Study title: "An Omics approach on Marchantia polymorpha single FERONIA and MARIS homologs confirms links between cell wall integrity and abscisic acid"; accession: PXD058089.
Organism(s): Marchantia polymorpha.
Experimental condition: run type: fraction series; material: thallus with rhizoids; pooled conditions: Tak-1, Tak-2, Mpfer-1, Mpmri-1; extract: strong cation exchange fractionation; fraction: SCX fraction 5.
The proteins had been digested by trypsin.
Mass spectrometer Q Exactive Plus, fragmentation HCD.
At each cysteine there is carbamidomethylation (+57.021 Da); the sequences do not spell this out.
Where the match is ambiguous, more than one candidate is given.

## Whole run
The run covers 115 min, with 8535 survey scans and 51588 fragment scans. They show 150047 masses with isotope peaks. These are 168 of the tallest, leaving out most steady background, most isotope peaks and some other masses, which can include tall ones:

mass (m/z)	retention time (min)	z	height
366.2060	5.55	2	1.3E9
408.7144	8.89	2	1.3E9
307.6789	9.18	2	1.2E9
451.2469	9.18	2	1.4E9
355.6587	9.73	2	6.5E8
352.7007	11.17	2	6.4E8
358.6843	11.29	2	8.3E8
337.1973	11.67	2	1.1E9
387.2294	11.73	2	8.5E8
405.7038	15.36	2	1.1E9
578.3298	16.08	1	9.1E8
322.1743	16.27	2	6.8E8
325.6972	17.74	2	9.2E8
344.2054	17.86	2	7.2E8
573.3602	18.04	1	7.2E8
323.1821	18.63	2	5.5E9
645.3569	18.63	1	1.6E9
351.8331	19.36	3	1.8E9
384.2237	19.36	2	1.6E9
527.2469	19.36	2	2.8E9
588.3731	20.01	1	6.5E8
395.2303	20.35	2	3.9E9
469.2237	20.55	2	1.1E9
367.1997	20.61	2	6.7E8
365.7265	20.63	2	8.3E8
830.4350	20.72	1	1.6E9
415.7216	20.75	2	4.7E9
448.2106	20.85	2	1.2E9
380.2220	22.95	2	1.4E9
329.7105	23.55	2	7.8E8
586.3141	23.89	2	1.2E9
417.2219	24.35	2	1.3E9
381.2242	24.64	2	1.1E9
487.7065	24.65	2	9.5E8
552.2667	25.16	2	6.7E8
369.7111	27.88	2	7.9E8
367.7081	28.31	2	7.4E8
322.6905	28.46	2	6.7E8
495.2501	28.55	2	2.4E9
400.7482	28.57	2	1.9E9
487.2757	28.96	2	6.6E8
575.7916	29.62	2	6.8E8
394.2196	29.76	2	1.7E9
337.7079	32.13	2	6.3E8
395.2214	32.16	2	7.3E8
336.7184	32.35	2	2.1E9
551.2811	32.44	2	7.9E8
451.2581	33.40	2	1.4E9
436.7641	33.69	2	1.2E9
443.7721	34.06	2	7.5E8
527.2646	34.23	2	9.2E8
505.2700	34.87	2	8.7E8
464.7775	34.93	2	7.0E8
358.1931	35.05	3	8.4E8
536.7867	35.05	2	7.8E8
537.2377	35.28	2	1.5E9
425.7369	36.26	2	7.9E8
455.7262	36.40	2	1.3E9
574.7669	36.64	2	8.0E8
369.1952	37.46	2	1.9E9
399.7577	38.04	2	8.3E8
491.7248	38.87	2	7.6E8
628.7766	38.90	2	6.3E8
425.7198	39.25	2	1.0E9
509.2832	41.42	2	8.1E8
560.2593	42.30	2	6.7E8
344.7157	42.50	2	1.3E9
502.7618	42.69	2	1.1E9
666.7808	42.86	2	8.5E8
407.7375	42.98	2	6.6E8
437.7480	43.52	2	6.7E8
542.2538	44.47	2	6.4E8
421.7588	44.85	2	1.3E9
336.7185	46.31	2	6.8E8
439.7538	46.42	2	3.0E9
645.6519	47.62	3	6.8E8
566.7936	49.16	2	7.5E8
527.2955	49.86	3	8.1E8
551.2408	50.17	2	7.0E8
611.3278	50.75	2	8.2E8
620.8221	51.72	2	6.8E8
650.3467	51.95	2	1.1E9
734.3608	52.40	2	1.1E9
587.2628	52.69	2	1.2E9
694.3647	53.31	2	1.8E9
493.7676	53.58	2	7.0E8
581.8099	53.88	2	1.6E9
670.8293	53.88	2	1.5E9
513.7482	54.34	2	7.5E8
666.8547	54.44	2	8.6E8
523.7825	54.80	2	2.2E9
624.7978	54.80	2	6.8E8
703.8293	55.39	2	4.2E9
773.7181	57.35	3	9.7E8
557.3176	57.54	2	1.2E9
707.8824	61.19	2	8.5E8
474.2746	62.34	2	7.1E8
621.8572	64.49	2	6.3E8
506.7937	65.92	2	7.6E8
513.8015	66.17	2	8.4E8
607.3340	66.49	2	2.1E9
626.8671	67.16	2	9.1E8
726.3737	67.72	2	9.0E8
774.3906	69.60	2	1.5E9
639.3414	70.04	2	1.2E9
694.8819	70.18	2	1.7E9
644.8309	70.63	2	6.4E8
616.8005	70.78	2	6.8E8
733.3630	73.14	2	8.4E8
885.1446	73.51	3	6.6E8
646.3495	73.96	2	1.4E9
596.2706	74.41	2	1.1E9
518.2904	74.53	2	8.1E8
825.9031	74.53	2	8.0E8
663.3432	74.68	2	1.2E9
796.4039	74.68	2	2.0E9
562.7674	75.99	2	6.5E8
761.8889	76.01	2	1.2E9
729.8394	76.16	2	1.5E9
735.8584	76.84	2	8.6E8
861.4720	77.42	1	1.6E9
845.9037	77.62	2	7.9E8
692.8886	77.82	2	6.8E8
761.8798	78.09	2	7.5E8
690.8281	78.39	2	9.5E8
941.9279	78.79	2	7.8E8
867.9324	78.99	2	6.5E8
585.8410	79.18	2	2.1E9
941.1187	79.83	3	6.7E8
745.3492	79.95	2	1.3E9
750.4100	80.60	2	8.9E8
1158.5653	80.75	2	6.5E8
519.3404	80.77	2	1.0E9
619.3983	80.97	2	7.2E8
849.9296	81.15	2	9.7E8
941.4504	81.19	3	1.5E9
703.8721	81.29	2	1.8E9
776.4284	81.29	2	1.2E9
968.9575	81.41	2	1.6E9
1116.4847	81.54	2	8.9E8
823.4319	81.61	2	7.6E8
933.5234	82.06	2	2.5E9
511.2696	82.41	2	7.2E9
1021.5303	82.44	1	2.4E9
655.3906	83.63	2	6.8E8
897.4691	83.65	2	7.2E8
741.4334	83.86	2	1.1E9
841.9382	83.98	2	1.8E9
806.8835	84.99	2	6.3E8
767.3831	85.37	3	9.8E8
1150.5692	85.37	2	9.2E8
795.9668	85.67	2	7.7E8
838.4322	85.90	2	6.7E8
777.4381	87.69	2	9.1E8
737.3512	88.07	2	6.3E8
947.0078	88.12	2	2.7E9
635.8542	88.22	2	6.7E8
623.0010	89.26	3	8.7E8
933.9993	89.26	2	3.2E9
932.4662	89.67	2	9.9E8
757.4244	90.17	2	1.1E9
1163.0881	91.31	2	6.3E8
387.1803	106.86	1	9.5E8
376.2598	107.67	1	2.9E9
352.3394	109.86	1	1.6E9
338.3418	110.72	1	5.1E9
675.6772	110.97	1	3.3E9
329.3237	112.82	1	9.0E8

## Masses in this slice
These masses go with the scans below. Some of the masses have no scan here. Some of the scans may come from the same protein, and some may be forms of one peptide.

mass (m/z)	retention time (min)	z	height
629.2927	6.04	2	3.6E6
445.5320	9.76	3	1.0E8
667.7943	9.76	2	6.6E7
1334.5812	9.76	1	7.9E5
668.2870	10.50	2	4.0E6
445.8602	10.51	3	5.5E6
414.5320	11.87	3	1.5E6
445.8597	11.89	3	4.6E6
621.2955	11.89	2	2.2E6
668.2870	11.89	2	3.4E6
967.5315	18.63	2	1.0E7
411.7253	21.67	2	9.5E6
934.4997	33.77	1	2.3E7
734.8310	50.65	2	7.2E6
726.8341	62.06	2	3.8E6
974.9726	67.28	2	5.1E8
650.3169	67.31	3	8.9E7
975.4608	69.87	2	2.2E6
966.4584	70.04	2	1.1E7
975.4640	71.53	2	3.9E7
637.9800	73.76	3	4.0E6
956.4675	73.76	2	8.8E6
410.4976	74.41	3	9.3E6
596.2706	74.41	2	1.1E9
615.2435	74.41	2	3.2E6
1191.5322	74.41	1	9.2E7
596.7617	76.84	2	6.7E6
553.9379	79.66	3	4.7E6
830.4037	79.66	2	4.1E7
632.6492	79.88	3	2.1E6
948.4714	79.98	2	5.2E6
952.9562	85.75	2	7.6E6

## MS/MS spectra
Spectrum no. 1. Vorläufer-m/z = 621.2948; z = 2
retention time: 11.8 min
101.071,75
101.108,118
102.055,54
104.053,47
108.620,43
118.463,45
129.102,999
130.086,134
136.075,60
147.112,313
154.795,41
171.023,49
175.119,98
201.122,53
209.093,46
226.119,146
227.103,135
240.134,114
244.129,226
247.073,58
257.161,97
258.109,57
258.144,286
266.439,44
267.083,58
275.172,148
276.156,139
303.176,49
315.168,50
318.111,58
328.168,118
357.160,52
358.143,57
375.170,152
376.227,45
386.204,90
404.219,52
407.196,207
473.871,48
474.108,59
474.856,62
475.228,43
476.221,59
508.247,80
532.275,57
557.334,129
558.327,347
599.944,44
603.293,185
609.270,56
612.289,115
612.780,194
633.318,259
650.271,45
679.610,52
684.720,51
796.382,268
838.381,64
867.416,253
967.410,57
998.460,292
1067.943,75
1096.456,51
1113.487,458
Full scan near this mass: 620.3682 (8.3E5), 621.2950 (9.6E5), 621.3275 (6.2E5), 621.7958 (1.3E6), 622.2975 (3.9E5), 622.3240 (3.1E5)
Fragment matches: y(1)-H2O (129.102), y(9) (1113.487), y(1) (147.112), y(8) (998.460), y(2)-NH3 (258.144), y(6) (796.382), y(5) (633.318), y(7) (867.416), b(2) (244.129), precursor-NH3++ (612.780), b(3) (375.170), y(2) (275.172), b(2)-H2O (226.119), b(2)-NH3 (227.103), y(1)-NH3 (130.086), a(1) (101.108), precursor-H2O++ (612.289), y(2)-H2O (257.161), y(3)-H2O (386.204), imm Q (101.071), b(7) (838.381), imm Y (136.075), int(DMA) (318.111), int(DM) (247.073), y(4) (532.275), b(8) (967.410), int(QE) (258.109), b(3)-NH3 (358.143), b(5) (609.270), imm E (102.055), b(3)-H2O (357.160), y(9)-NH3 (1096.456), imm M (104.053)
Best hit: KDMAYTQEQK (high)
Protein: coproporphyrinogen oxidase (AXG93_1615s1590, A0A176VWI0)

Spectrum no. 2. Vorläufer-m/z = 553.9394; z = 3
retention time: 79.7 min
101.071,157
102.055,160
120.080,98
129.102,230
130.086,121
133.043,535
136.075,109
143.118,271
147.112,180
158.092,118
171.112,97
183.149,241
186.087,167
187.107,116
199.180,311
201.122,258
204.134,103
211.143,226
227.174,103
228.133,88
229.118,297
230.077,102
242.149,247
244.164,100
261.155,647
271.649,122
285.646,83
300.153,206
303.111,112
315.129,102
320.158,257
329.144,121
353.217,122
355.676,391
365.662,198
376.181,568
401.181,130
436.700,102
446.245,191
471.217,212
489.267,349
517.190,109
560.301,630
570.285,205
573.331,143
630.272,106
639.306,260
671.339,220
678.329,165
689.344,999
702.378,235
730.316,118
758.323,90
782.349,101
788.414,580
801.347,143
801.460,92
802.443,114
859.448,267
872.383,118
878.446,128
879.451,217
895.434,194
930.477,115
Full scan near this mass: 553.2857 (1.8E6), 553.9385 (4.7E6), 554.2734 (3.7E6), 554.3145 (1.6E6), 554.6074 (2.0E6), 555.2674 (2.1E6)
Fragment matches: y(7) (689.344), y(3) (261.155), y(6) (560.301), y(8) (788.414), y(4) (376.181), imm C(cam) (133.043), y(5) (489.267), int(VE) (229.118), int(AV-CO) (143.118), y(9) (859.448), int(VE-CO) (201.122), b(2) (242.149), y(1)-H2O (129.102), y(7)-H2O (671.339), b(4) (471.217), int(AVE) (300.153), b(5) (570.285), y(1) (147.112), imm E (102.055), imm Q (101.071), b(7) (801.347), y(6)-H2O++ (271.649), y(1)-NH3 (130.086), int(NDV) (329.144), b(6) (730.316), b(8) (872.383), y(2)-NH3 (187.107), y(10) (930.477), int(CAA) (303.111), y(2) (204.134), int(ND) (230.077), int(AV) (171.112)
Best hit: IQNDVCAAVEAIDGGK (high)
Protein: coproporphyrinogen oxidase (AXG93_1615s1590, A0A176VWI0)

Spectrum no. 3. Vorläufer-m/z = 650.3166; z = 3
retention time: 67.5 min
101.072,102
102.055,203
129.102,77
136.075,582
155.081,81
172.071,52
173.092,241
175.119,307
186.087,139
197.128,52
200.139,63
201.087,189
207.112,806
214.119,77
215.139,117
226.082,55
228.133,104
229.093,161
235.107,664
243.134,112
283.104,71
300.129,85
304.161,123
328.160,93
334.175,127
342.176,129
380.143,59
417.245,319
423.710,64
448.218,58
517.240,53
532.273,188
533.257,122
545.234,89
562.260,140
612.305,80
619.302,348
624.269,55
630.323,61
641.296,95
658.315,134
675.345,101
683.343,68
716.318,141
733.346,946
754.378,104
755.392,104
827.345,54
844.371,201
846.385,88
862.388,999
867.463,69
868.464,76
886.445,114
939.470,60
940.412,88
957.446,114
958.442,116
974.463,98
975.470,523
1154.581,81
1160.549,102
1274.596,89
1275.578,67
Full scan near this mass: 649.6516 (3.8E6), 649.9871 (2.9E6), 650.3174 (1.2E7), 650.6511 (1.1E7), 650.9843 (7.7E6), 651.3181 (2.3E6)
Fragment matches: y(7) (862.388), y(6) (733.346), a(2) (207.112), b(2) (235.107), imm Y (136.075), y(8) (975.470), y(5) (619.302), y(3) (417.245), y(1) (175.119), imm E (102.055), y(7)-H2O (844.371), y(4) (532.273), int(NN) (229.093), y(6)-NH3 (716.318), b(5) (562.260), int(GQ) (186.087), b(6)-NH3 (658.315), int(NNL) (342.176), b(3) (334.175), y(2) (304.161), int(IE-CO) (215.139), y(8)-NH3 (958.442), b(9)-NH3 (957.446), int(IE) (243.134), int(NL) (228.133), y(10) (1160.549), imm Q (101.072), b(6) (675.345), b(9) (974.463), int(VNN) (328.160), b(5)-NH3 (545.234), y(11) (1274.596), int(NGQ) (300.129), int(VN) (214.119), int(NL-CO) (200.139), b(4) (448.218), int(NG) (172.071)
Best hit: AYVNNLNGQIENSDLER (high)
Protein: superoxide dismutase (AXG93_2550s1230, A0A176VP84)

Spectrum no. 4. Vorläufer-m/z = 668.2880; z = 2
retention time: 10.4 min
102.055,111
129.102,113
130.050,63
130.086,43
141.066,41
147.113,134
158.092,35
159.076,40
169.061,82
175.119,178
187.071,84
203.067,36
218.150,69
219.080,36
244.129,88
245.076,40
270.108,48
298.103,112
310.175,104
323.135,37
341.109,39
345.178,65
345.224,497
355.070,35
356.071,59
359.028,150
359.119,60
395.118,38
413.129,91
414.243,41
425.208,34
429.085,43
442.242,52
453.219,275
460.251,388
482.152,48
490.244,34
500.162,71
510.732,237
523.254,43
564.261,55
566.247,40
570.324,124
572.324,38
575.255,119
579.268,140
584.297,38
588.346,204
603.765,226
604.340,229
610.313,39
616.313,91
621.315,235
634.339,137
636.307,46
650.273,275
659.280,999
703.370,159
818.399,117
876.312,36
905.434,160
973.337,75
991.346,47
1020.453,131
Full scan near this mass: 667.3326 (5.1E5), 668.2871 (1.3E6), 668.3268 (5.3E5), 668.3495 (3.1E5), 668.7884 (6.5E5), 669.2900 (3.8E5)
Fragment matches: precursor-H2O++ (659.280), y(3) (345.224), y(4) (460.251), y(8)++ (453.219), y(9)++ (510.732), y(11)++ (603.765), y(5) (588.346), y(1) (175.119), y(8) (905.434), y(6) (703.370), y(9) (1020.453), y(10)++ (575.255), y(7) (818.399), b(3)-H2O (298.103), a(1) (102.055), b(4)-H2O (413.129), int(DK) (244.129), b(2) (187.071), b(2)-H2O (169.061), b(9)-H2O (973.337), b(5)-H2O (500.162), y(4)-H2O (442.242), b(9) (991.346), int(ED) (245.076), y(10)-H2O++ (566.247), a(2) (159.076), int(DS) (203.067), y(1)-NH3 (158.092)
Best hit: EGEDSDDKN[Deamidated]GLR (high)
Protein: coproporphyrinogen oxidase (AXG93_1615s1590, A0A176VWI0)

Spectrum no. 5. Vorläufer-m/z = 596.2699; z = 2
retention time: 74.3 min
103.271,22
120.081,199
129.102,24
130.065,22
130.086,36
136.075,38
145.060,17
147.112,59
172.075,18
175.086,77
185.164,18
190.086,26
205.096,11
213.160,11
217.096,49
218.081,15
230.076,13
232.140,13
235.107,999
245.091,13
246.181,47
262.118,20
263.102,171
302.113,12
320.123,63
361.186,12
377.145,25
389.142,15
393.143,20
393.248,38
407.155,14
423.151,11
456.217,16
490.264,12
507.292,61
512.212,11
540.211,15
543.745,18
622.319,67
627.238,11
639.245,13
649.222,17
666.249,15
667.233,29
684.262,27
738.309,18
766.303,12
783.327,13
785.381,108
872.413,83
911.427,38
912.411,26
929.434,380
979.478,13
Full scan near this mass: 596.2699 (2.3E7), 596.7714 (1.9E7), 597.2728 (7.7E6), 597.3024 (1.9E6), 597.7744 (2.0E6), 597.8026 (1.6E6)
Fragment matches: a(2) (235.107), y(8) (929.434), imm F (120.081), b(2) (263.102), y(6) (785.381), y(7) (872.413), y(5) (622.319), b(3) (320.123), y(4) (507.292), y(1) (147.112), y(2) (246.181), y(8)-H2O (911.427), imm Y (136.075), y(3) (393.248), y(1)-NH3 (130.086), b(6)-H2O (667.233), y(8)-NH3 (912.411), int(DNF) (377.145), y(1)-H2O (129.102), int(NF) (262.118), int(GS) (145.060), y(8)-H2O++ (456.217), b(4)-H2O (389.142), int(YDNF) (540.211), b(4) (407.155), b(2)-H2O (245.091), int(DN) (230.076), int(NFV) (361.186), y(4)-NH3 (490.264), b(3)-H2O (302.113), int(GSYD) (423.151), int(FG) (205.096)
Best hit: DFGSYDNFVK (high)
Protein: superoxide dismutase (AXG93_2550s1230, A0A176VP84)

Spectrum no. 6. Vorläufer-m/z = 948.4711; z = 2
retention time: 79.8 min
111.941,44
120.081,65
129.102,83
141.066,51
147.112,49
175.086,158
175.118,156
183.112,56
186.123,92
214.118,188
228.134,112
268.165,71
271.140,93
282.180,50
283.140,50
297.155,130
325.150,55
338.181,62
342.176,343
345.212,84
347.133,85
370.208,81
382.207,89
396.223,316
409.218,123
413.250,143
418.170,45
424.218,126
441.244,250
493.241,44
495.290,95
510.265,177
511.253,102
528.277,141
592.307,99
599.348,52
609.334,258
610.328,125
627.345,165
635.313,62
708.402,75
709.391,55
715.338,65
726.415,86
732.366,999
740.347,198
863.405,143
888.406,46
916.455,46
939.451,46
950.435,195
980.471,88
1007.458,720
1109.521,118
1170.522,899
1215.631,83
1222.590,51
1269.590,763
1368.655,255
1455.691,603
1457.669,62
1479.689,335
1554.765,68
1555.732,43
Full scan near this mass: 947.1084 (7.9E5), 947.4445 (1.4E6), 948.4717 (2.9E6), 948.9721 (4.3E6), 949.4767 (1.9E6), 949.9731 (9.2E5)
Fragment matches: y(6) (732.366), y(10) (1170.522), y(11) (1269.590), y(9) (1007.458), y(13) (1455.691), b(4) (342.176), b(7)-H2O (609.334), y(12) (1368.655), b(5) (441.244), y(8) (950.435), int(VN) (214.118), b(6)-H2O (510.265), b(7) (627.345), y(1) (175.118), a(5) (413.250), y(7) (863.405), b(6) (528.277), b(5)-NH3 (424.218), y(3) (409.218), b(3) (228.134), b(6)-NH3 (511.253), int(GVN) (271.140), int(VN-CO) (186.123), b(8) (726.415), int(GVNV) (370.208), b(8)-H2O (708.402), y(14) (1554.765), y(6)-NH3 (715.338), y(5) (635.313), y(2) (338.181), b(8)-NH3 (709.391), b(4)-NH3 (325.150), a(7) (599.348)
Best hit: AGVNVSVVYGSMPPEAYR (high)
Protein: coproporphyrinogen oxidase (AXG93_1615s1590, A0A176VWI0)

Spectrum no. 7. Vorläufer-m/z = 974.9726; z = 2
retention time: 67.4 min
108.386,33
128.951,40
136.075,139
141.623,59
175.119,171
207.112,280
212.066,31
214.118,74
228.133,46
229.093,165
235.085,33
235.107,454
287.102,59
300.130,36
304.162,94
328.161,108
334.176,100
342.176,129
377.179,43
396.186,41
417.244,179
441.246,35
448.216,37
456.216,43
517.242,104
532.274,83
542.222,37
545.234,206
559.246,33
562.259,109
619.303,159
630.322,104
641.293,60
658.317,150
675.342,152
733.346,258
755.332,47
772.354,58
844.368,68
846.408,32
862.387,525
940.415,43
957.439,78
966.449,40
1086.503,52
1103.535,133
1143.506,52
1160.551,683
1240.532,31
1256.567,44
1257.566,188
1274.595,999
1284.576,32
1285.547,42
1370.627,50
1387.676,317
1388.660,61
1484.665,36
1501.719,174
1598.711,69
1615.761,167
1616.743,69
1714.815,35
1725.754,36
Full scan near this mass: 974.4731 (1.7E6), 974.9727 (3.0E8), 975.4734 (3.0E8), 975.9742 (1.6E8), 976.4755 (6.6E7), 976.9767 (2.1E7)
The same neutral mass as scan 3, at another charge and at about the same time. Recurring here: scan 3's y(2), y(3), y(4), y(5), y(6), y(7), y(10) and y(11).
Fragment matches: y(11) (1274.595), y(10) (1160.551), y(7) (862.387), b(2) (235.107), y(12) (1387.676), a(2) (207.112), y(6) (733.346), b(5)-NH3 (545.234), y(11)-NH3 (1257.566), y(3) (417.244), y(13) (1501.719), y(1) (175.119), y(14) (1615.761), int(NN) (229.093), y(5) (619.303), b(6) (675.342), b(6)-NH3 (658.317), imm Y (136.075), y(9) (1103.535), int(NNL) (342.176), b(5) (562.259), int(VNN) (328.161), b(3) (334.176), y(2) (304.162), y(4) (532.274), b(9)-NH3 (957.439), int(VN) (214.118), b(7)-NH3 (772.354), y(9)-NH3 (1086.503), int(NL) (228.133), int(NNLN) (456.216), int(YVN) (377.179), precursor-NH3++ (966.449), b(4) (448.216), int(NGQ) (300.130), int(VNNL) (441.246), b(8) (846.408)
Best hit: AYVNNLNGQIENSDLER (high)
Protein: superoxide dismutase (AXG93_2550s1230, A0A176VP84)

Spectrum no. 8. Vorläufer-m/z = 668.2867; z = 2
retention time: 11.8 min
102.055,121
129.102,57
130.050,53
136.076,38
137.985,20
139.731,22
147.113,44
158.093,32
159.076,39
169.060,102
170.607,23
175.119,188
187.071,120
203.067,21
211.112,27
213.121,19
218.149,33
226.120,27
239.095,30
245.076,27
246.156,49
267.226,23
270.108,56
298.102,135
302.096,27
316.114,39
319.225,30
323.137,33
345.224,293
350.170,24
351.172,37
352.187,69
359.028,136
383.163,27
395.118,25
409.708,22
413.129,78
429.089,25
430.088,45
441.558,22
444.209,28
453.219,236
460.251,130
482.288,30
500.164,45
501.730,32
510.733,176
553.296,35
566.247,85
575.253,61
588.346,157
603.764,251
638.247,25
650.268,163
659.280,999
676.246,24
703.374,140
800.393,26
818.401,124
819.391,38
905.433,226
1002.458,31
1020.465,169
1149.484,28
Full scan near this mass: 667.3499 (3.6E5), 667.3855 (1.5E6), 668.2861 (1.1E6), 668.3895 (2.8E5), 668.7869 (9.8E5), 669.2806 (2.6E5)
Same precursor as scan 4. Shared peaks include that scan's y(6), y(7), y(8), y(8)++, y(9), y(9)++, y(10)++ and y(11)++.
Fragment matches: precursor-H2O++ (659.280), y(3) (345.224), y(11)++ (603.764), y(8)++ (453.219), y(8) (905.433), y(1) (175.119), y(9)++ (510.733), y(9) (1020.465), y(5) (588.346), y(6) (703.374), b(3)-H2O (298.102), y(4) (460.251), y(7) (818.401), a(1) (102.055), b(2) (187.071), b(2)-H2O (169.060), y(10)-H2O++ (566.247), b(4)-H2O (413.129), y(6)++ (352.187), y(10)++ (575.253), b(5)-H2O (500.164), a(2) (159.076), b(3) (316.114), y(1)-NH3 (158.093), y(9)-H2O++ (501.730), y(9)-H2O (1002.458), y(8)-H2O++ (444.209), int(ED) (245.076), int(GED) (302.096), y(7)-H2O (800.393), y(7)++ (409.708), int(DS) (203.067)
Best hit: EGEDSDDKN[Deamidated]GLR (high)
Protein: coproporphyrinogen oxidase (AXG93_1615s1590, A0A176VWI0)

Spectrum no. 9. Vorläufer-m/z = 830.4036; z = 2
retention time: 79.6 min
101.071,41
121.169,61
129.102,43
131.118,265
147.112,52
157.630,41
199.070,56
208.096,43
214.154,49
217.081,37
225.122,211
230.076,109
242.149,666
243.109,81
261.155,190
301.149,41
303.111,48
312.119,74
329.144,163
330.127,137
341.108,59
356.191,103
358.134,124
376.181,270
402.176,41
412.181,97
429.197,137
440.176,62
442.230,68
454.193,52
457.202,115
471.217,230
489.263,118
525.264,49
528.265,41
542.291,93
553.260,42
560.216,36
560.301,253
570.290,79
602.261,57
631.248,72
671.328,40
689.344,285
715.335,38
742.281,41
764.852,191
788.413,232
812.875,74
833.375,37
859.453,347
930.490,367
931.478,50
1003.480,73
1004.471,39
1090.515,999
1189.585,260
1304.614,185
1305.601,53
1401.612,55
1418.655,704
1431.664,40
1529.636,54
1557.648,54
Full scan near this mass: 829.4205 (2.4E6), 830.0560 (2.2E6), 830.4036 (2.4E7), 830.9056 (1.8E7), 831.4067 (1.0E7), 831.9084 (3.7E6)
Same neutral mass as scan 2, at another charge and at about the same time. Recurring here: that scan's y(3), y(4), y(5), y(6), y(7), y(8), y(9) and y(10).
Fragment matches: y(11) (1090.515), y(14) (1418.655), b(2) (242.149), y(10) (930.490), y(9) (859.453), y(7) (689.344), y(4) (376.181), y(12) (1189.585), y(6) (560.301), y(8) (788.413), b(4) (471.217), b(2)-NH3 (225.122), y(15)-H2O++ (764.852), y(3) (261.155), y(13) (1304.614), int(NDV) (329.144), int(EAID) (429.197), int(QND) (358.134), y(5) (489.263), int(QNDV) (457.202), int(ND) (230.076), b(3) (356.191), y(6)-H2O (542.291), int(QN) (243.109), b(5) (570.290), y(1) (147.112), b(4)-NH3 (454.193), a(2) (214.154), int(CAA) (303.111), y(1)-H2O (129.102), b(5)-NH3 (553.260), imm Q (101.071), y(7)-H2O (671.328)
Best hit: IQNDVCAAVEAIDGGK (high)
Protein: coproporphyrinogen oxidase (AXG93_1615s1590, A0A176VWI0)

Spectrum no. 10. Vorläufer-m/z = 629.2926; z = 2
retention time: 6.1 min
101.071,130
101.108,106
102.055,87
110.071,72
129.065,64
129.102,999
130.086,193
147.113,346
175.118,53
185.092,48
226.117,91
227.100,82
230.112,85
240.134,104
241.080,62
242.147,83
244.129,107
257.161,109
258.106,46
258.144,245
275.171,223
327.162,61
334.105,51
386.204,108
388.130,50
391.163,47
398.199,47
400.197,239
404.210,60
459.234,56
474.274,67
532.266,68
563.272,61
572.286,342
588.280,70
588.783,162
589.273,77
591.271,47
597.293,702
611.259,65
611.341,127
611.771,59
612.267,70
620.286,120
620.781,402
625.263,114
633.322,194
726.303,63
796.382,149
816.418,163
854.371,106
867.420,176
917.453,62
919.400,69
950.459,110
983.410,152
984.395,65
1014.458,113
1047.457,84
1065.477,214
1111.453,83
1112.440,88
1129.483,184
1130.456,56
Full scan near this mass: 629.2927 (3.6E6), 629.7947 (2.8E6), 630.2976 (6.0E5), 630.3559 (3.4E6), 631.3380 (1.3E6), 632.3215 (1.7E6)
Against scan 1, the neutral mass is about 16.00 Da heavier. Shared peaks include scan 1's b(2), y(1), y(2), y(4), y(5), y(6) and y(7). Shifted by that mass: scan 1's b(3) to 391.163, b(5) to 625.263, b(7) to 854.371, b(8) to 983.410, y(8) to 1014.458.
Fragment matches: y(1)-H2O (129.102), precursor-CH4SO++ (597.293), precursor-NH3++ (620.781), y(1) (147.113), y(2)-NH3 (258.144), y(2) (275.171), y(9)-CH4SO (1065.477), y(5) (633.322), y(1)-NH3 (130.086), y(9) (1129.483), y(7) (867.420), b(8) (983.410), y(6) (796.382), imm Q (101.071), precursor-H2O++ (620.286), b(5) (625.263), y(8) (1014.458), y(8)-CH4SO (950.459), y(2)-H2O (257.161), y(3)-H2O (386.204), b(2) (244.129), b(7) (854.371), a(1) (101.108), b(2)-H2O (226.117), y(9)-NH3 (1112.440), imm E (102.055), int(TQ) (230.112), b(2)-NH3 (227.100), y(4) (532.266), b(6) (726.303), y(3) (404.210), int(DM[Oxidation]A) (334.105), b(3) (391.163), b(4)-CH4SO (398.199), int(QE) (258.106)
Best hit: KDM[Oxidation]AYTQEQK (high)
Protein: coproporphyrinogen oxidase (AXG93_1615s1590, A0A176VWI0)

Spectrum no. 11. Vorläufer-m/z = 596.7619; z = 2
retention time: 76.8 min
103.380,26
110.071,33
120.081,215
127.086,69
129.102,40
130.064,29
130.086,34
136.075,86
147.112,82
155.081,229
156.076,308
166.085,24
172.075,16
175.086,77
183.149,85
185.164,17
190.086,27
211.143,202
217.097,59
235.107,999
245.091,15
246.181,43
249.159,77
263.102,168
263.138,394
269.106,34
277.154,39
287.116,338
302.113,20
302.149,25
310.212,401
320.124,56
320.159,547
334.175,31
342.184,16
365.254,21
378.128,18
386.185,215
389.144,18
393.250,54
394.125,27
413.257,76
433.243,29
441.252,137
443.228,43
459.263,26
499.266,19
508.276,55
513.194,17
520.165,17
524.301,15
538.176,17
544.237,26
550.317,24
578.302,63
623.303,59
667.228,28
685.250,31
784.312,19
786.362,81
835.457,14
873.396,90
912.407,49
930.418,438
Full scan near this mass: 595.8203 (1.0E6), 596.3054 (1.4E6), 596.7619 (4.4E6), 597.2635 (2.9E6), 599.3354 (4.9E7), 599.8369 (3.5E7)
Against scan 5, the neutral mass is about 0.98 Da heavier. Recurring here: that scan's b(2), b(3), y(1), y(2) and y(3). Moved by the same mass: that scan's y(4) to 508.276, y(5) to 623.303, y(6) to 786.362, y(7) to 873.396, y(8) to 930.418.
Fragment matches: a(2) (235.107), y(8) (930.418), imm F (120.081), b(2) (263.102), y(7) (873.396), imm Y (136.075), y(1) (147.112), y(6) (786.362), y(5) (623.303), b(3) (320.124), y(4) (508.276), y(3) (393.250), y(8)-H2O (912.407), y(2) (246.181), y(1)-H2O (129.102), y(1)-NH3 (130.086), b(6) (685.250), b(6)-H2O (667.228), int(YDN[Deamidated]) (394.125), b(3)-H2O (302.113), int(DN[Deamidated]F) (378.128), b(4)-H2O (389.144), b(2)-H2O (245.091)
Best hit: DFGSYDN[Deamidated]FVK (high)
Protein: superoxide dismutase (AXG93_2550s1230, A0A176VP84)

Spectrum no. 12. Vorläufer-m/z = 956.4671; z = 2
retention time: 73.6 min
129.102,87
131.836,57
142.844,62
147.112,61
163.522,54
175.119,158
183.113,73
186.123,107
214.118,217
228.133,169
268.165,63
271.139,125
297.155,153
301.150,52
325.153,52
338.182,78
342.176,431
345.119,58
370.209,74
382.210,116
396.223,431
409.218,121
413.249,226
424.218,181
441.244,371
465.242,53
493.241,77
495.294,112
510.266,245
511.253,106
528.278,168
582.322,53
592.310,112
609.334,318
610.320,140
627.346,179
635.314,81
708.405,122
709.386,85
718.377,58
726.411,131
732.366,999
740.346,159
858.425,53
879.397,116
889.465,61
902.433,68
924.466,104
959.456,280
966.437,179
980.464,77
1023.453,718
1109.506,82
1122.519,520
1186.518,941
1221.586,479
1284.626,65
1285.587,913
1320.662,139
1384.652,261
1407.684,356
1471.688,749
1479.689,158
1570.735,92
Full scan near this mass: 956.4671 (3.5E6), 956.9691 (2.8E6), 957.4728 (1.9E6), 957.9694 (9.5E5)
Compared with scan 6, this peptide measures about 15.99 Da heavier. Shared peaks include that scan's b(6), b(7), b(8), y(1), y(2), y(3), y(5) and y(6). Shifted by that mass: scan 6's y(7) to 879.397, y(8) to 966.437, y(9) to 1023.453, y(10) to 1186.518, y(11) to 1285.587.
Fragment matches: y(6) (732.366), y(10) (1186.518), y(11) (1285.587), y(13) (1471.688), y(9) (1023.453), y(10)-CH4SO (1122.519), y(11)-CH4SO (1221.586), b(4) (342.176), b(5) (441.244), y(13)-CH4SO (1407.684), b(7)-H2O (609.334), y(9)-CH4SO (959.456), y(12) (1384.652), b(6)-H2O (510.266), a(5) (413.249), int(VN) (214.118), b(5)-NH3 (424.218), b(7) (627.346), y(8) (966.437), b(3) (228.133), b(6) (528.278), y(1) (175.119), b(7)-NH3 (610.320), y(12)-CH4SO (1320.662), b(8) (726.411), int(GVN) (271.139), b(8)-H2O (708.405), y(3) (409.218), y(7) (879.397), int(VN-CO) (186.123), b(6)-NH3 (511.253), precursor-CH4SO++ (924.466), b(8)-NH3 (709.386), y(5) (635.314), y(2) (338.182), int(GVNV) (370.209), y(8)-CH4SO (902.433), int(NVS) (301.150), b(4)-NH3 (325.153)
Best hit: AGVNVSVVYGSM[Oxidation]PPEAYR (high)
Protein: coproporphyrinogen oxidase (AXG93_1615s1590, A0A176VWI0)

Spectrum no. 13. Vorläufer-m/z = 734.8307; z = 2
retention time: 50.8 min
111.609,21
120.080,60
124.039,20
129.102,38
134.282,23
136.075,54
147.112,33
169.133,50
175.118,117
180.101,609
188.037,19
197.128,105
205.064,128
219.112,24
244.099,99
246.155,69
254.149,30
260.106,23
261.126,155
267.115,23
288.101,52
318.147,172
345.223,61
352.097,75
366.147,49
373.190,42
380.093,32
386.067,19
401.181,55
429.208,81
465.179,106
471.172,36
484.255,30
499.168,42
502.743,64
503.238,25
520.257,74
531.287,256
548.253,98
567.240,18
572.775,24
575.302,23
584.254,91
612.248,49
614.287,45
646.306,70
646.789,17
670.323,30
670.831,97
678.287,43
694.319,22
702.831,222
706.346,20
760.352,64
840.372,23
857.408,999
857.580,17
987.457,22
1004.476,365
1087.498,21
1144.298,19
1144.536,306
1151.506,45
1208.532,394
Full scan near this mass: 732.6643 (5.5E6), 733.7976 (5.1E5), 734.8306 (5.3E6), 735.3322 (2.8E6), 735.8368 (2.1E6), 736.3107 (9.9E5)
Fragment matches: y(8) (857.408), y(11) (1208.532), y(9) (1004.476), y(11)-CH4SO (1144.536), y(5) (531.287), precursor-CH4SO++ (702.831), b(3) (318.147), b(2) (261.126), int(M[Oxidation]G) (205.064), y(1) (175.118), b(4) (465.179), b(2)-CH4SO (197.128), b(5)-CH4SO (548.253), a(5) (584.254), y(8)++ (429.208), int(M[Oxidation]GM[Oxidation]) (352.097), y(2) (246.155), y(7) (760.352), y(9)++ (502.743), y(3) (345.223), imm F (120.080), b(4)-CH4SO (401.181), b(5) (612.248), y(10) (1151.506), y(12)++ (678.287), int(M[Oxidation]GM[Oxidation]F) (499.168), b(3)-CH4SO (254.149), y(9)-NH3 (987.457)
Best hit: LM[Oxidation]GM[Oxidation]FPNDGEVAR (high)
Protein: NADH-ubiquinone oxidoreductase 21kDa subunit N-terminal domain-containing protein (MARPO_0008s0024, A0A2R6XMI3)

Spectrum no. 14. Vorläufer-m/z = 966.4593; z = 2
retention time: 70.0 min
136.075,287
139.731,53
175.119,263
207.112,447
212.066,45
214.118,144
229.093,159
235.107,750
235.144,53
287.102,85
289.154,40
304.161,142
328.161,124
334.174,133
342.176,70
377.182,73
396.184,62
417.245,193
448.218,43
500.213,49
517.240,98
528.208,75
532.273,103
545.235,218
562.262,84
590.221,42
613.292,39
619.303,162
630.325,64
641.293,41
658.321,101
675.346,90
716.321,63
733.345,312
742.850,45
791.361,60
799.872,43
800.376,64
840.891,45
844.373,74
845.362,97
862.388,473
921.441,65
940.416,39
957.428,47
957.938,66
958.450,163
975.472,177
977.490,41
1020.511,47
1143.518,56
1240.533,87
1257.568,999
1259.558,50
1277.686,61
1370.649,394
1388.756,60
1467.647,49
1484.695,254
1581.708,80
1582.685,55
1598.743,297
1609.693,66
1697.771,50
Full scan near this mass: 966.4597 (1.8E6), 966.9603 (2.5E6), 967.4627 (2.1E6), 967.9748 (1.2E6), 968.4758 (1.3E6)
Compared with scan 3, the neutral mass is about 17.02 Da lighter. Shared peaks include scan 3's y(1), y(2), y(3), y(4), y(5), y(6), y(7) and y(8). Shifted by that mass: scan 3's y(10) to 1143.518, y(11) to 1257.568.
Fragment matches: y(11) (1257.568), b(2) (235.107), y(7) (862.388), a(2) (207.112), y(12) (1370.649), y(6) (733.345), y(14) (1598.743), imm Y (136.075), y(1) (175.119), y(13) (1484.695), b(5)-NH3 (545.235), y(3) (417.245), y(8) (975.472), y(8)-NH3 (958.450), y(5) (619.303), int(NN) (229.093), int(VN) (214.118), y(2) (304.161), b(3) (334.174), int(VNN) (328.161), y(4) (532.273), b(6)-NH3 (658.321), y(7)-NH3 (845.362), b(6) (675.346), y(11)-NH3 (1240.533), b(5) (562.262), y(14)-NH3 (1581.708), y(7)-H2O (844.373), int(YVN) (377.182), int(NNL) (342.176), precursor-NH3++ (957.938), y(14)++ 13C (800.376), y(6)-NH3 (716.321), int(LNGQ[Ammonia-loss]) (396.184), y(14)-NH3++ (791.361), y(10) (1143.518), y(15)-NH3++ (840.891), y(13)++ (742.850), b(4) (448.218), y(14)++ (799.872), b(9)-NH3 (940.416)
Best hit: AYVNNLNGQ[Ammonia-loss]IENSDLER (low); alternatively AYVNNLN[Ammonia-loss]GQIENSDLER (very low)
Too few site-determining ions to place the modification firmly.
Protein: superoxide dismutase (AXG93_2550s1230, A0A176VP84), if the peptide is right

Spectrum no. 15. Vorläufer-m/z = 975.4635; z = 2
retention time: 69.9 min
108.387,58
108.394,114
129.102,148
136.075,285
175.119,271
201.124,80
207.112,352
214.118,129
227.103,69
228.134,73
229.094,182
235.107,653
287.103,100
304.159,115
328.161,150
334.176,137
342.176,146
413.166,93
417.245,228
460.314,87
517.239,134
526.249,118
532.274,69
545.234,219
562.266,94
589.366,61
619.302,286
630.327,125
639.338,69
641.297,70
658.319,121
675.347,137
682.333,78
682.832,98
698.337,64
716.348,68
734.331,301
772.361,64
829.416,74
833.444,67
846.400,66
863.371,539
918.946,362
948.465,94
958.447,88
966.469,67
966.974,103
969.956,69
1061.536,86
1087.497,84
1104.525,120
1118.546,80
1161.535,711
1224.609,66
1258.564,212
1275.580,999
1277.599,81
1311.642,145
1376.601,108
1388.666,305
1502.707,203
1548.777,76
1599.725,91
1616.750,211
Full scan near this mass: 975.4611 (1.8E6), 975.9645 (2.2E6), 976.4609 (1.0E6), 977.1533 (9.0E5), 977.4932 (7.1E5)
Relative to scan 7, this peptide measures about 0.98 Da heavier. Shared peaks include that scan's b(5), b(6), b(8), y(1), y(2), y(3), y(4) and y(5). Moved by the same mass: that scan's y(6) to 734.331, y(7) to 863.371, y(9) to 1104.525, y(10) to 1161.535, y(11) to 1275.580.
Fragment matches: y(11) (1275.580), y(10) (1161.535), b(2) (235.107), y(7) (863.371), a(2) (207.112), y(12) (1388.666), y(6) (734.331), y(5) (619.302), imm Y (136.075), y(1) (175.119), y(3) (417.245), b(5)-NH3 (545.234), y(11)-NH3 (1258.564), y(14) (1616.750), y(13) (1502.707), int(NN) (229.094), int(VNN) (328.161), int(NNL) (342.176), b(6) (675.347), b(3) (334.176), int(VN) (214.118), b(6)-NH3 (658.319), y(9) (1104.525), y(2) (304.159), precursor-H2O++ 13C (966.974), b(5) (562.266), y(14)-NH3 (1599.725), y(8)-H2O (958.447), y(9)-NH3 (1087.497), int(NL) (228.134), y(4) (532.274), precursor-H2O++ (966.469), b(8) (846.400), b(7)-NH3 (772.361)
Best hit: AYVNNLNGQIEN[Deamidated]SDLER (high)
Protein: superoxide dismutase (AXG93_2550s1230, A0A176VP84)

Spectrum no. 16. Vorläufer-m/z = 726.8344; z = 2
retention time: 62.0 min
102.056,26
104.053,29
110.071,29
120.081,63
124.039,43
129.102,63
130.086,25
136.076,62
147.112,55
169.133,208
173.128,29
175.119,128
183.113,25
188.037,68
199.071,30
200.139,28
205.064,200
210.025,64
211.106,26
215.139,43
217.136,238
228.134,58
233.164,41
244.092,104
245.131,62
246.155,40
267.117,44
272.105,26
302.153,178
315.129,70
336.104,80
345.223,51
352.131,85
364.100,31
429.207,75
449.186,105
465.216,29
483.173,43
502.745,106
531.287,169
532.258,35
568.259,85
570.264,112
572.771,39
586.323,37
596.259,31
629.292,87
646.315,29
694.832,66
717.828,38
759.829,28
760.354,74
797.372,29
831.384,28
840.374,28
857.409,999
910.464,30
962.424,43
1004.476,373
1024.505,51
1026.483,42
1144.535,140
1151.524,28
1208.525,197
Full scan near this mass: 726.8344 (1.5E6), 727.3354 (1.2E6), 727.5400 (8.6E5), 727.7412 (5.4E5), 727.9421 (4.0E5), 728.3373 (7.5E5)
Against scan 13, this peptide measures about 15.99 Da lighter. Shared peaks include that scan's y(5), y(7), y(8), y(8)++, y(9), y(9)++, y(10) and y(11). Shifted by that mass: that scan's b(2) to 245.131, b(3) to 302.153, b(4) to 449.186, b(5) to 596.259.
Fragment matches: y(8) (857.409), y(9) (1004.476), a(2) (217.136), int(GM[Oxidation]) (205.064), y(11) (1208.525), b(3) (302.153), y(5) (531.287), y(11)-CH4SO (1144.535), y(1) (175.119), y(9)++ (502.745), b(4) (449.186), y(6)-NH3 (629.292), int(GM[Oxidation]F) (352.131), a(5) (568.259), int(MGM[Oxidation]) (336.104), y(8)++ (429.207), y(7) (760.354), precursor-CH4SO++ (694.832), imm F (120.081), b(2) (245.131), y(3) (345.223), int(MGM[Oxidation]F) (483.173), y(2) (246.155), precursor-H2O++ (717.828), b(5)-CH4SO (532.258), b(5) (596.259), imm M (104.053), y(6) (646.315), y(8)-NH3 (840.374), y(10) (1151.524), imm E (102.056)
Best hit: LMGM[Oxidation]FPNDGEVAR (high)
Protein: NADH-ubiquinone oxidoreductase 21kDa subunit N-terminal domain-containing protein (MARPO_0008s0024, A0A2R6XMI3)

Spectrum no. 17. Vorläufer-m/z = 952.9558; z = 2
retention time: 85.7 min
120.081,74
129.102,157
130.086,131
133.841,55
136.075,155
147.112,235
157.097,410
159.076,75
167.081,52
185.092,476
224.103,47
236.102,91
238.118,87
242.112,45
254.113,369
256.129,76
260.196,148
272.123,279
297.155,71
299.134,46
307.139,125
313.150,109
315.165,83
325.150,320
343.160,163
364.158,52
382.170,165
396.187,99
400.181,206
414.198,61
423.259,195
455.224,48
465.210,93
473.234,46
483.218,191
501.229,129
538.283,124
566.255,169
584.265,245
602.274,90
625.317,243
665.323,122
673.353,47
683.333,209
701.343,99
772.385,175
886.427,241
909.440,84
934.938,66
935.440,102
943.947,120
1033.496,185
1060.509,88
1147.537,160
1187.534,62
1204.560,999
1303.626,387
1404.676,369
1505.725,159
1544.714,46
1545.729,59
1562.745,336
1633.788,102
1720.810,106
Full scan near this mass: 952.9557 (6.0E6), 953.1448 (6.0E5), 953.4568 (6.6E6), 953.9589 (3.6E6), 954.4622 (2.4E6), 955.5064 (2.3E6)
Fragment matches: y(10) (1204.560), b(2) (185.092), a(2) (157.097), y(11) (1303.626), b(3)-H2O (254.113), y(12) (1404.676), y(14) (1562.745), b(4)-H2O (325.150), b(3) (272.123), b(7)-H2O (584.265), y(5) (625.317), y(7) (886.427), y(1) (147.112), b(8)-H2O (683.333), b(5) (400.181), y(3) (423.259), b(6)-H2O (483.218), y(8) (1033.496), y(6) (772.385), b(5)-H2O (382.170), b(4) (343.160), y(9) (1147.537), y(13) (1505.725), y(1)-H2O (129.102), imm Y (136.075), y(2) (260.196), y(1)-NH3 (130.086), b(6) (501.229), y(4) (538.283), precursor-H2O++ (943.947), int(PSAG) (313.150), y(16) (1720.810), y(15) (1633.788), b(8) (701.343), b(7) (602.274), int(PSA-H2O) (238.118), y(17)++ (909.440), a(4) (315.165), int(PSA) (256.129), int(SA) (159.076), imm F (120.081), y(10)-NH3 (1187.534), int(PSAGT) (414.198), y(14)-NH3 (1545.729), b(2)-H2O (167.081), a(8) (673.353), a(6) (473.234)
Best hit: SPSAGTTVGNFNFSDYLK (high)
Protein: NADH-ubiquinone oxidoreductase 21kDa subunit N-terminal domain-containing protein (MARPO_0008s0024, A0A2R6XMI3)

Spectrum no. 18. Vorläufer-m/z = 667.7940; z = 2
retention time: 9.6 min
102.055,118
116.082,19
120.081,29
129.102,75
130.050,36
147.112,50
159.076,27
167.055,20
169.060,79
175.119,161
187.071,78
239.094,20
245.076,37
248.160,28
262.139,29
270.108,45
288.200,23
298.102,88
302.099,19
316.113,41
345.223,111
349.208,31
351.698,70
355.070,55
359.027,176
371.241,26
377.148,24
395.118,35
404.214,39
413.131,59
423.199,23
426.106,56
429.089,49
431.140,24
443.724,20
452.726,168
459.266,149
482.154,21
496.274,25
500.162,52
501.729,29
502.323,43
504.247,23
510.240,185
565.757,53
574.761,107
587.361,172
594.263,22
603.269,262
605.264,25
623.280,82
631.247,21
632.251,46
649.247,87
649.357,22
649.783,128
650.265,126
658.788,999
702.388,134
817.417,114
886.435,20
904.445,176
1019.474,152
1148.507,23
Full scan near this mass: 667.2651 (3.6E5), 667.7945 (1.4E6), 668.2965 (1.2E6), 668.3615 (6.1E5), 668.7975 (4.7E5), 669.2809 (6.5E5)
Relative to scan 8, this peptide measures about 0.99 Da lighter. Recurring here: that scan's b(2), b(3), y(1) and y(3). Moved by the same mass, divided by the ion's charge: scan 8's y(4) to 459.266, y(5) to 587.361, y(6) to 702.388, y(6)++ to 351.698, y(7) to 817.417.
Fragment matches: precursor-H2O++ (658.788), y(11)++ (603.269), y(9)++ (510.240), y(8) (904.445), y(5) (587.361), y(8)++ (452.726), y(1) (175.119), y(9) (1019.474), y(4) (459.266), y(6) (702.388), a(1) (102.055), y(7) (817.417), y(3) (345.223), y(10)++ (574.761), b(3)-H2O (298.102), b(2)-H2O (169.060), b(2) (187.071), y(6)++ (351.698), b(4)-H2O (413.131), y(10)-H2O++ (565.757), b(5)-H2O (500.162), b(3) (316.113), int(ED) (245.076), y(9)-NH3++ (501.729), a(2) (159.076), b(4) (431.140), y(10) (1148.507), y(2) (288.200), y(11)-H2O++ (594.263), y(8)-H2O (886.435), y(8)-H2O++ (443.724), int(GED) (302.099)
Best hit: EGEDSDDKNGLR (high)
Protein: coproporphyrinogen oxidase (AXG93_1615s1590, A0A176VWI0)

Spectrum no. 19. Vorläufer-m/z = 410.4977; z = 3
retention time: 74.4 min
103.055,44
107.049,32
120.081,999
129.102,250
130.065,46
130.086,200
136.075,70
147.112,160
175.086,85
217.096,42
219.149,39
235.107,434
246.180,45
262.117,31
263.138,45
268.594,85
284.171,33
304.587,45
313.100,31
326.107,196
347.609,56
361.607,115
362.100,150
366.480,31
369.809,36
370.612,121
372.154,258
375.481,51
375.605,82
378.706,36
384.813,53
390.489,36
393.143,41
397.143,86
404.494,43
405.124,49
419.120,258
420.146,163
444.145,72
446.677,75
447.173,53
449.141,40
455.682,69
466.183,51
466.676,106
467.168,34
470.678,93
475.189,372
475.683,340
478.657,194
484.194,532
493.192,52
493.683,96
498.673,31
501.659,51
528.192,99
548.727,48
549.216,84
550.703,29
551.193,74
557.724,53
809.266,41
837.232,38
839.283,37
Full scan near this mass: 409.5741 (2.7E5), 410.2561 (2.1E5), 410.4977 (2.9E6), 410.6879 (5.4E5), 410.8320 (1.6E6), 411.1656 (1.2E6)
Fragment matches: imm F (120.081), y(8)++ (484.194), a(2) (235.107), y(8)-H2O++ (475.189), y(8)-NH3++ (475.683), y(9)+++ (372.154), y(1)-H2O (129.102), y(1)-NH3 (130.086), y(1) (147.112), y(9)-NH3++ (549.216), y(7)-H2O++ (446.677), imm Y (136.075), y(7)++ (455.682), y(7)-NH3++ (447.173), y(9)++ (557.724), y(9)-H2O++ (548.727), y(2) (246.180), precursor-H2O+++ (404.494), b(7) (837.232), int(NF) (262.117)
Best hit: DFGSYDNFVK, carrying a calcium ion in place of two protons (+37.947 Da) at an undetermined site (fairly high)
Protein: superoxide dismutase (AXG93_2550s1230, A0A176VP84)

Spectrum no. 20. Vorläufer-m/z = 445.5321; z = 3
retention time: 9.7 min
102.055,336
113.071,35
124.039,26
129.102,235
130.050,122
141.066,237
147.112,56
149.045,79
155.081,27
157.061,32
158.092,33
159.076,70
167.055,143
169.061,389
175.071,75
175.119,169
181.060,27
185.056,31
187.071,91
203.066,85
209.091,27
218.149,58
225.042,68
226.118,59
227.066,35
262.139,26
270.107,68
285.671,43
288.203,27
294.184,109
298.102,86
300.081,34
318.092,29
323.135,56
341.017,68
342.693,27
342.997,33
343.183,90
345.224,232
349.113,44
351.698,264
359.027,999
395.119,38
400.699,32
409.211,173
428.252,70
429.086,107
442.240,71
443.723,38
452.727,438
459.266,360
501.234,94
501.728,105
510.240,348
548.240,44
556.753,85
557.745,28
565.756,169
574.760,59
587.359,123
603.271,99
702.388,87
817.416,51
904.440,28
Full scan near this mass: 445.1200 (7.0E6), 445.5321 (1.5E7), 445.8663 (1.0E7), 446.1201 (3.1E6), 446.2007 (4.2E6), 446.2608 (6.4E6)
Same neutral mass as scan 18, at another charge and at about the same time. Recurring here: scan 18's y(6), y(6)++, y(7), y(8), y(8)++, y(9)++, y(10)++ and y(11)++.
Fragment matches: y(8)++ (452.727), b(2)-H2O (169.061), y(4) (459.266), y(9)++ (510.240), a(1) (102.055), y(6)++ (351.698), y(3) (345.224), y(7)++ (409.211), y(1) (175.119), y(10)-H2O++ (565.756), y(5) (587.359), y(5)++ (294.184), y(9)-NH3++ (501.728), y(11)++ (603.271), y(9)-H2O++ (501.234), b(2) (187.071), y(6)-NH3++ (343.183), y(6) (702.388), b(3)-H2O (298.102), int(DS) (203.066), int(DS-CO) (175.071), y(4)-NH3 (442.240), a(2) (159.076), y(10)++ (574.760), y(7) (817.416), y(5)-NH3++ (285.671), y(8)-H2O++ (443.723), int(DSD-H2O) (300.081), y(1)-NH3 (158.092), y(7)-NH3++ (400.699), int(DS-H2O) (185.056), int(DSD) (318.092), y(8) (904.440), y(2) (288.203), y(6)-H2O++ (342.693)
Best hit: EGEDSDDKNGLR (high)
Protein: coproporphyrinogen oxidase (AXG93_1615s1590, A0A176VWI0)

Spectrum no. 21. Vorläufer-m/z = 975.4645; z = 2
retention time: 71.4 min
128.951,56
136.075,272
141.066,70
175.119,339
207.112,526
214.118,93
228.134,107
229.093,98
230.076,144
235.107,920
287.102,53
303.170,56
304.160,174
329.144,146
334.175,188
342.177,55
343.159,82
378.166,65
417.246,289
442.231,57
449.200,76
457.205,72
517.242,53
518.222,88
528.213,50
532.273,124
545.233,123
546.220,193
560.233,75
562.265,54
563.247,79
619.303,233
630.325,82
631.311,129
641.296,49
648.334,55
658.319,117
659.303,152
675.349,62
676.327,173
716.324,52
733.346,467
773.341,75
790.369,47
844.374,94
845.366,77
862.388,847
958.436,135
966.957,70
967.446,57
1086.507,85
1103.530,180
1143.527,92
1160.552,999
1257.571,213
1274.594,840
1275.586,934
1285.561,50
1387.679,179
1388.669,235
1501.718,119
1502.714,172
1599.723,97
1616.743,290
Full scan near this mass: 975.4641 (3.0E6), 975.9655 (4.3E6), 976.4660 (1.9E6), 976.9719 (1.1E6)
Same precursor as scan 15, but 2 min later. A modification may sit on another residue here, which would move the fragments between the two sites. Recurring here: scan 15's b(2), b(3), y(1), y(2), y(3), y(4), y(5) and y(14).
Fragment matches: y(10) (1160.552), b(2) (235.107), y(7) (862.388), y(11) (1274.594), a(2) (207.112), y(6) (733.346), y(1) (175.119), y(14) (1616.743), y(3) (417.246), imm Y (136.075), y(5) (619.303), y(11)-NH3 (1257.571), b(5)-NH3 (546.220), b(3) (334.175), y(9) (1103.530), y(12) (1387.679), y(2) (304.160), b(6) (676.327), y(13) 13C (1502.714), b(6)-NH3 (659.303), int(VN[Deamidated]N) (329.144), int(N[Deamidated]N) (230.076), y(4) (532.273), b(5)-H2O (545.233), y(13) (1501.718), b(6)-H2O (658.319), int(NL) (228.134), y(14)-NH3 (1599.723), y(7)-H2O (844.374), y(10)-NH3 (1143.527), y(9)-NH3 (1086.507), int(N[Deamidated]NL) (343.159), b(5) (563.247), y(7)-NH3 (845.366), b(4) (449.200), b(7)-NH3 (773.341), int(N[Deamidated]NLN) (457.205), int(YVN[Deamidated]) (378.166), int(VN[Deamidated]NL) (442.231), int(NLN) (342.177), a(6) (648.334), y(6)-NH3 (716.324), b(7) (790.369)
Best hit: AYVN[Deamidated]NLNGQIENSDLER (fairly high)
Protein: superoxide dismutase (AXG93_2550s1230, A0A176VP84)

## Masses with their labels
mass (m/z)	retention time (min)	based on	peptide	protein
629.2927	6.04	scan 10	KDM[Oxidation]AYTQEQK	coproporphyrinogen oxidase (A0A176VWI0)
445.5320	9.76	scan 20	EGEDSDDKNGLR	coproporphyrinogen oxidase (A0A176VWI0)
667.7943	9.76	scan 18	EGEDSDDKNGLR	coproporphyrinogen oxidase (A0A176VWI0)
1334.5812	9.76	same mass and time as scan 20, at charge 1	EGEDSDDKNGLR	coproporphyrinogen oxidase (A0A176VWI0)
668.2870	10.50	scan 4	EGEDSDDKN[Deamidated]GLR	coproporphyrinogen oxidase (A0A176VWI0)
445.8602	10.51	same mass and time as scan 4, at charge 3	EGEDSDDKN[Deamidated]GLR	coproporphyrinogen oxidase (A0A176VWI0)
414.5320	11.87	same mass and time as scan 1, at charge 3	KDMAYTQEQK	coproporphyrinogen oxidase (A0A176VWI0)
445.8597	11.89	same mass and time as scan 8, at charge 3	EGEDSDDKN[Deamidated]GLR	coproporphyrinogen oxidase (A0A176VWI0)
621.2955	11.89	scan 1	KDMAYTQEQK	coproporphyrinogen oxidase (A0A176VWI0)
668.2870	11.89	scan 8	EGEDSDDKN[Deamidated]GLR	coproporphyrinogen oxidase (A0A176VWI0)
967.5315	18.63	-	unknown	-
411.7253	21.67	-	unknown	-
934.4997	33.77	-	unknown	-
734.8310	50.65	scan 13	LM[Oxidation]GM[Oxidation]FPNDGEVAR	NADH-ubiquinone oxidoreductase 21kDa subunit N-terminal domain-containing protein (A0A2R6XMI3)
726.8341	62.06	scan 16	LMGM[Oxidation]FPNDGEVAR	NADH-ubiquinone oxidoreductase 21kDa subunit N-terminal domain-containing protein (A0A2R6XMI3)
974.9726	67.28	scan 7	AYVNNLNGQIENSDLER	superoxide dismutase (A0A176VP84)
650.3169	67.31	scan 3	AYVNNLNGQIENSDLER	superoxide dismutase (A0A176VP84)
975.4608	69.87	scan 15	AYVNNLNGQIEN[Deamidated]SDLER	superoxide dismutase (A0A176VP84)
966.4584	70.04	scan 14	AYVNNLNGQ[Ammonia-loss]IENSDLER (uncertain)	superoxide dismutase (A0A176VP84), if the peptide is right
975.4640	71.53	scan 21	AYVN[Deamidated]NLNGQIENSDLER	superoxide dismutase (A0A176VP84)
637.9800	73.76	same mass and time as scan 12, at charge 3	AGVNVSVVYGSM[Oxidation]PPEAYR	coproporphyrinogen oxidase (A0A176VWI0)
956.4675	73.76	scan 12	AGVNVSVVYGSM[Oxidation]PPEAYR	coproporphyrinogen oxidase (A0A176VWI0)
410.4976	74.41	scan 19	DFGSYDNFVK with a calcium ion in place of two protons (+37.947 Da) (unlocalised)	superoxide dismutase (A0A176VP84)
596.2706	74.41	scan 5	DFGSYDNFVK	superoxide dismutase (A0A176VP84)
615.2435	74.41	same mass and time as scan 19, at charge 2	DFGSYDNFVK, carrying a calcium ion in place of two protons (+37.947 Da) at an undetermined site	superoxide dismutase (A0A176VP84)
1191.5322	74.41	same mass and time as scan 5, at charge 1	DFGSYDNFVK	superoxide dismutase (A0A176VP84)
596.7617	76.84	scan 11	DFGSYDN[Deamidated]FVK	superoxide dismutase (A0A176VP84)
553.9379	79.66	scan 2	IQNDVCAAVEAIDGGK	coproporphyrinogen oxidase (A0A176VWI0)
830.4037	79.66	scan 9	IQNDVCAAVEAIDGGK	coproporphyrinogen oxidase (A0A176VWI0)
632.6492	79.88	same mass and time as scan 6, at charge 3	AGVNVSVVYGSMPPEAYR	coproporphyrinogen oxidase (A0A176VWI0)
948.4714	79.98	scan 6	AGVNVSVVYGSMPPEAYR	coproporphyrinogen oxidase (A0A176VWI0)
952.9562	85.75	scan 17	SPSAGTTVGNFNFSDYLK	NADH-ubiquinone oxidoreductase 21kDa subunit N-terminal domain-containing protein (A0A2R6XMI3)

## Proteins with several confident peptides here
- Scans 1, 2, 4, 6, 8, 9, 10, 12, 18 and 20: 4 peptides of coproporphyrinogen oxidase (AXG93_1615s1590, A0A176VWI0). These scans cover residues 103-114, 124-139, 167-184 and 338-347 of its 418 residues.
- Scans 3, 5, 7, 11, 15, 19 and 21: 2 peptides of superoxide dismutase (AXG93_2550s1230, A0A176VP84). These scans cover residues 75-91 and 146-155 of its 1035 residues. Scan 14 may belong here too.
- Scans 13, 16 and 17: 2 peptides of NADH-ubiquinone oxidoreductase 21kDa subunit N-terminal domain-containing protein (MARPO_0008s0024, A0A2R6XMI3). These scans cover residues 16-33 and 82-94 of its 97 residues.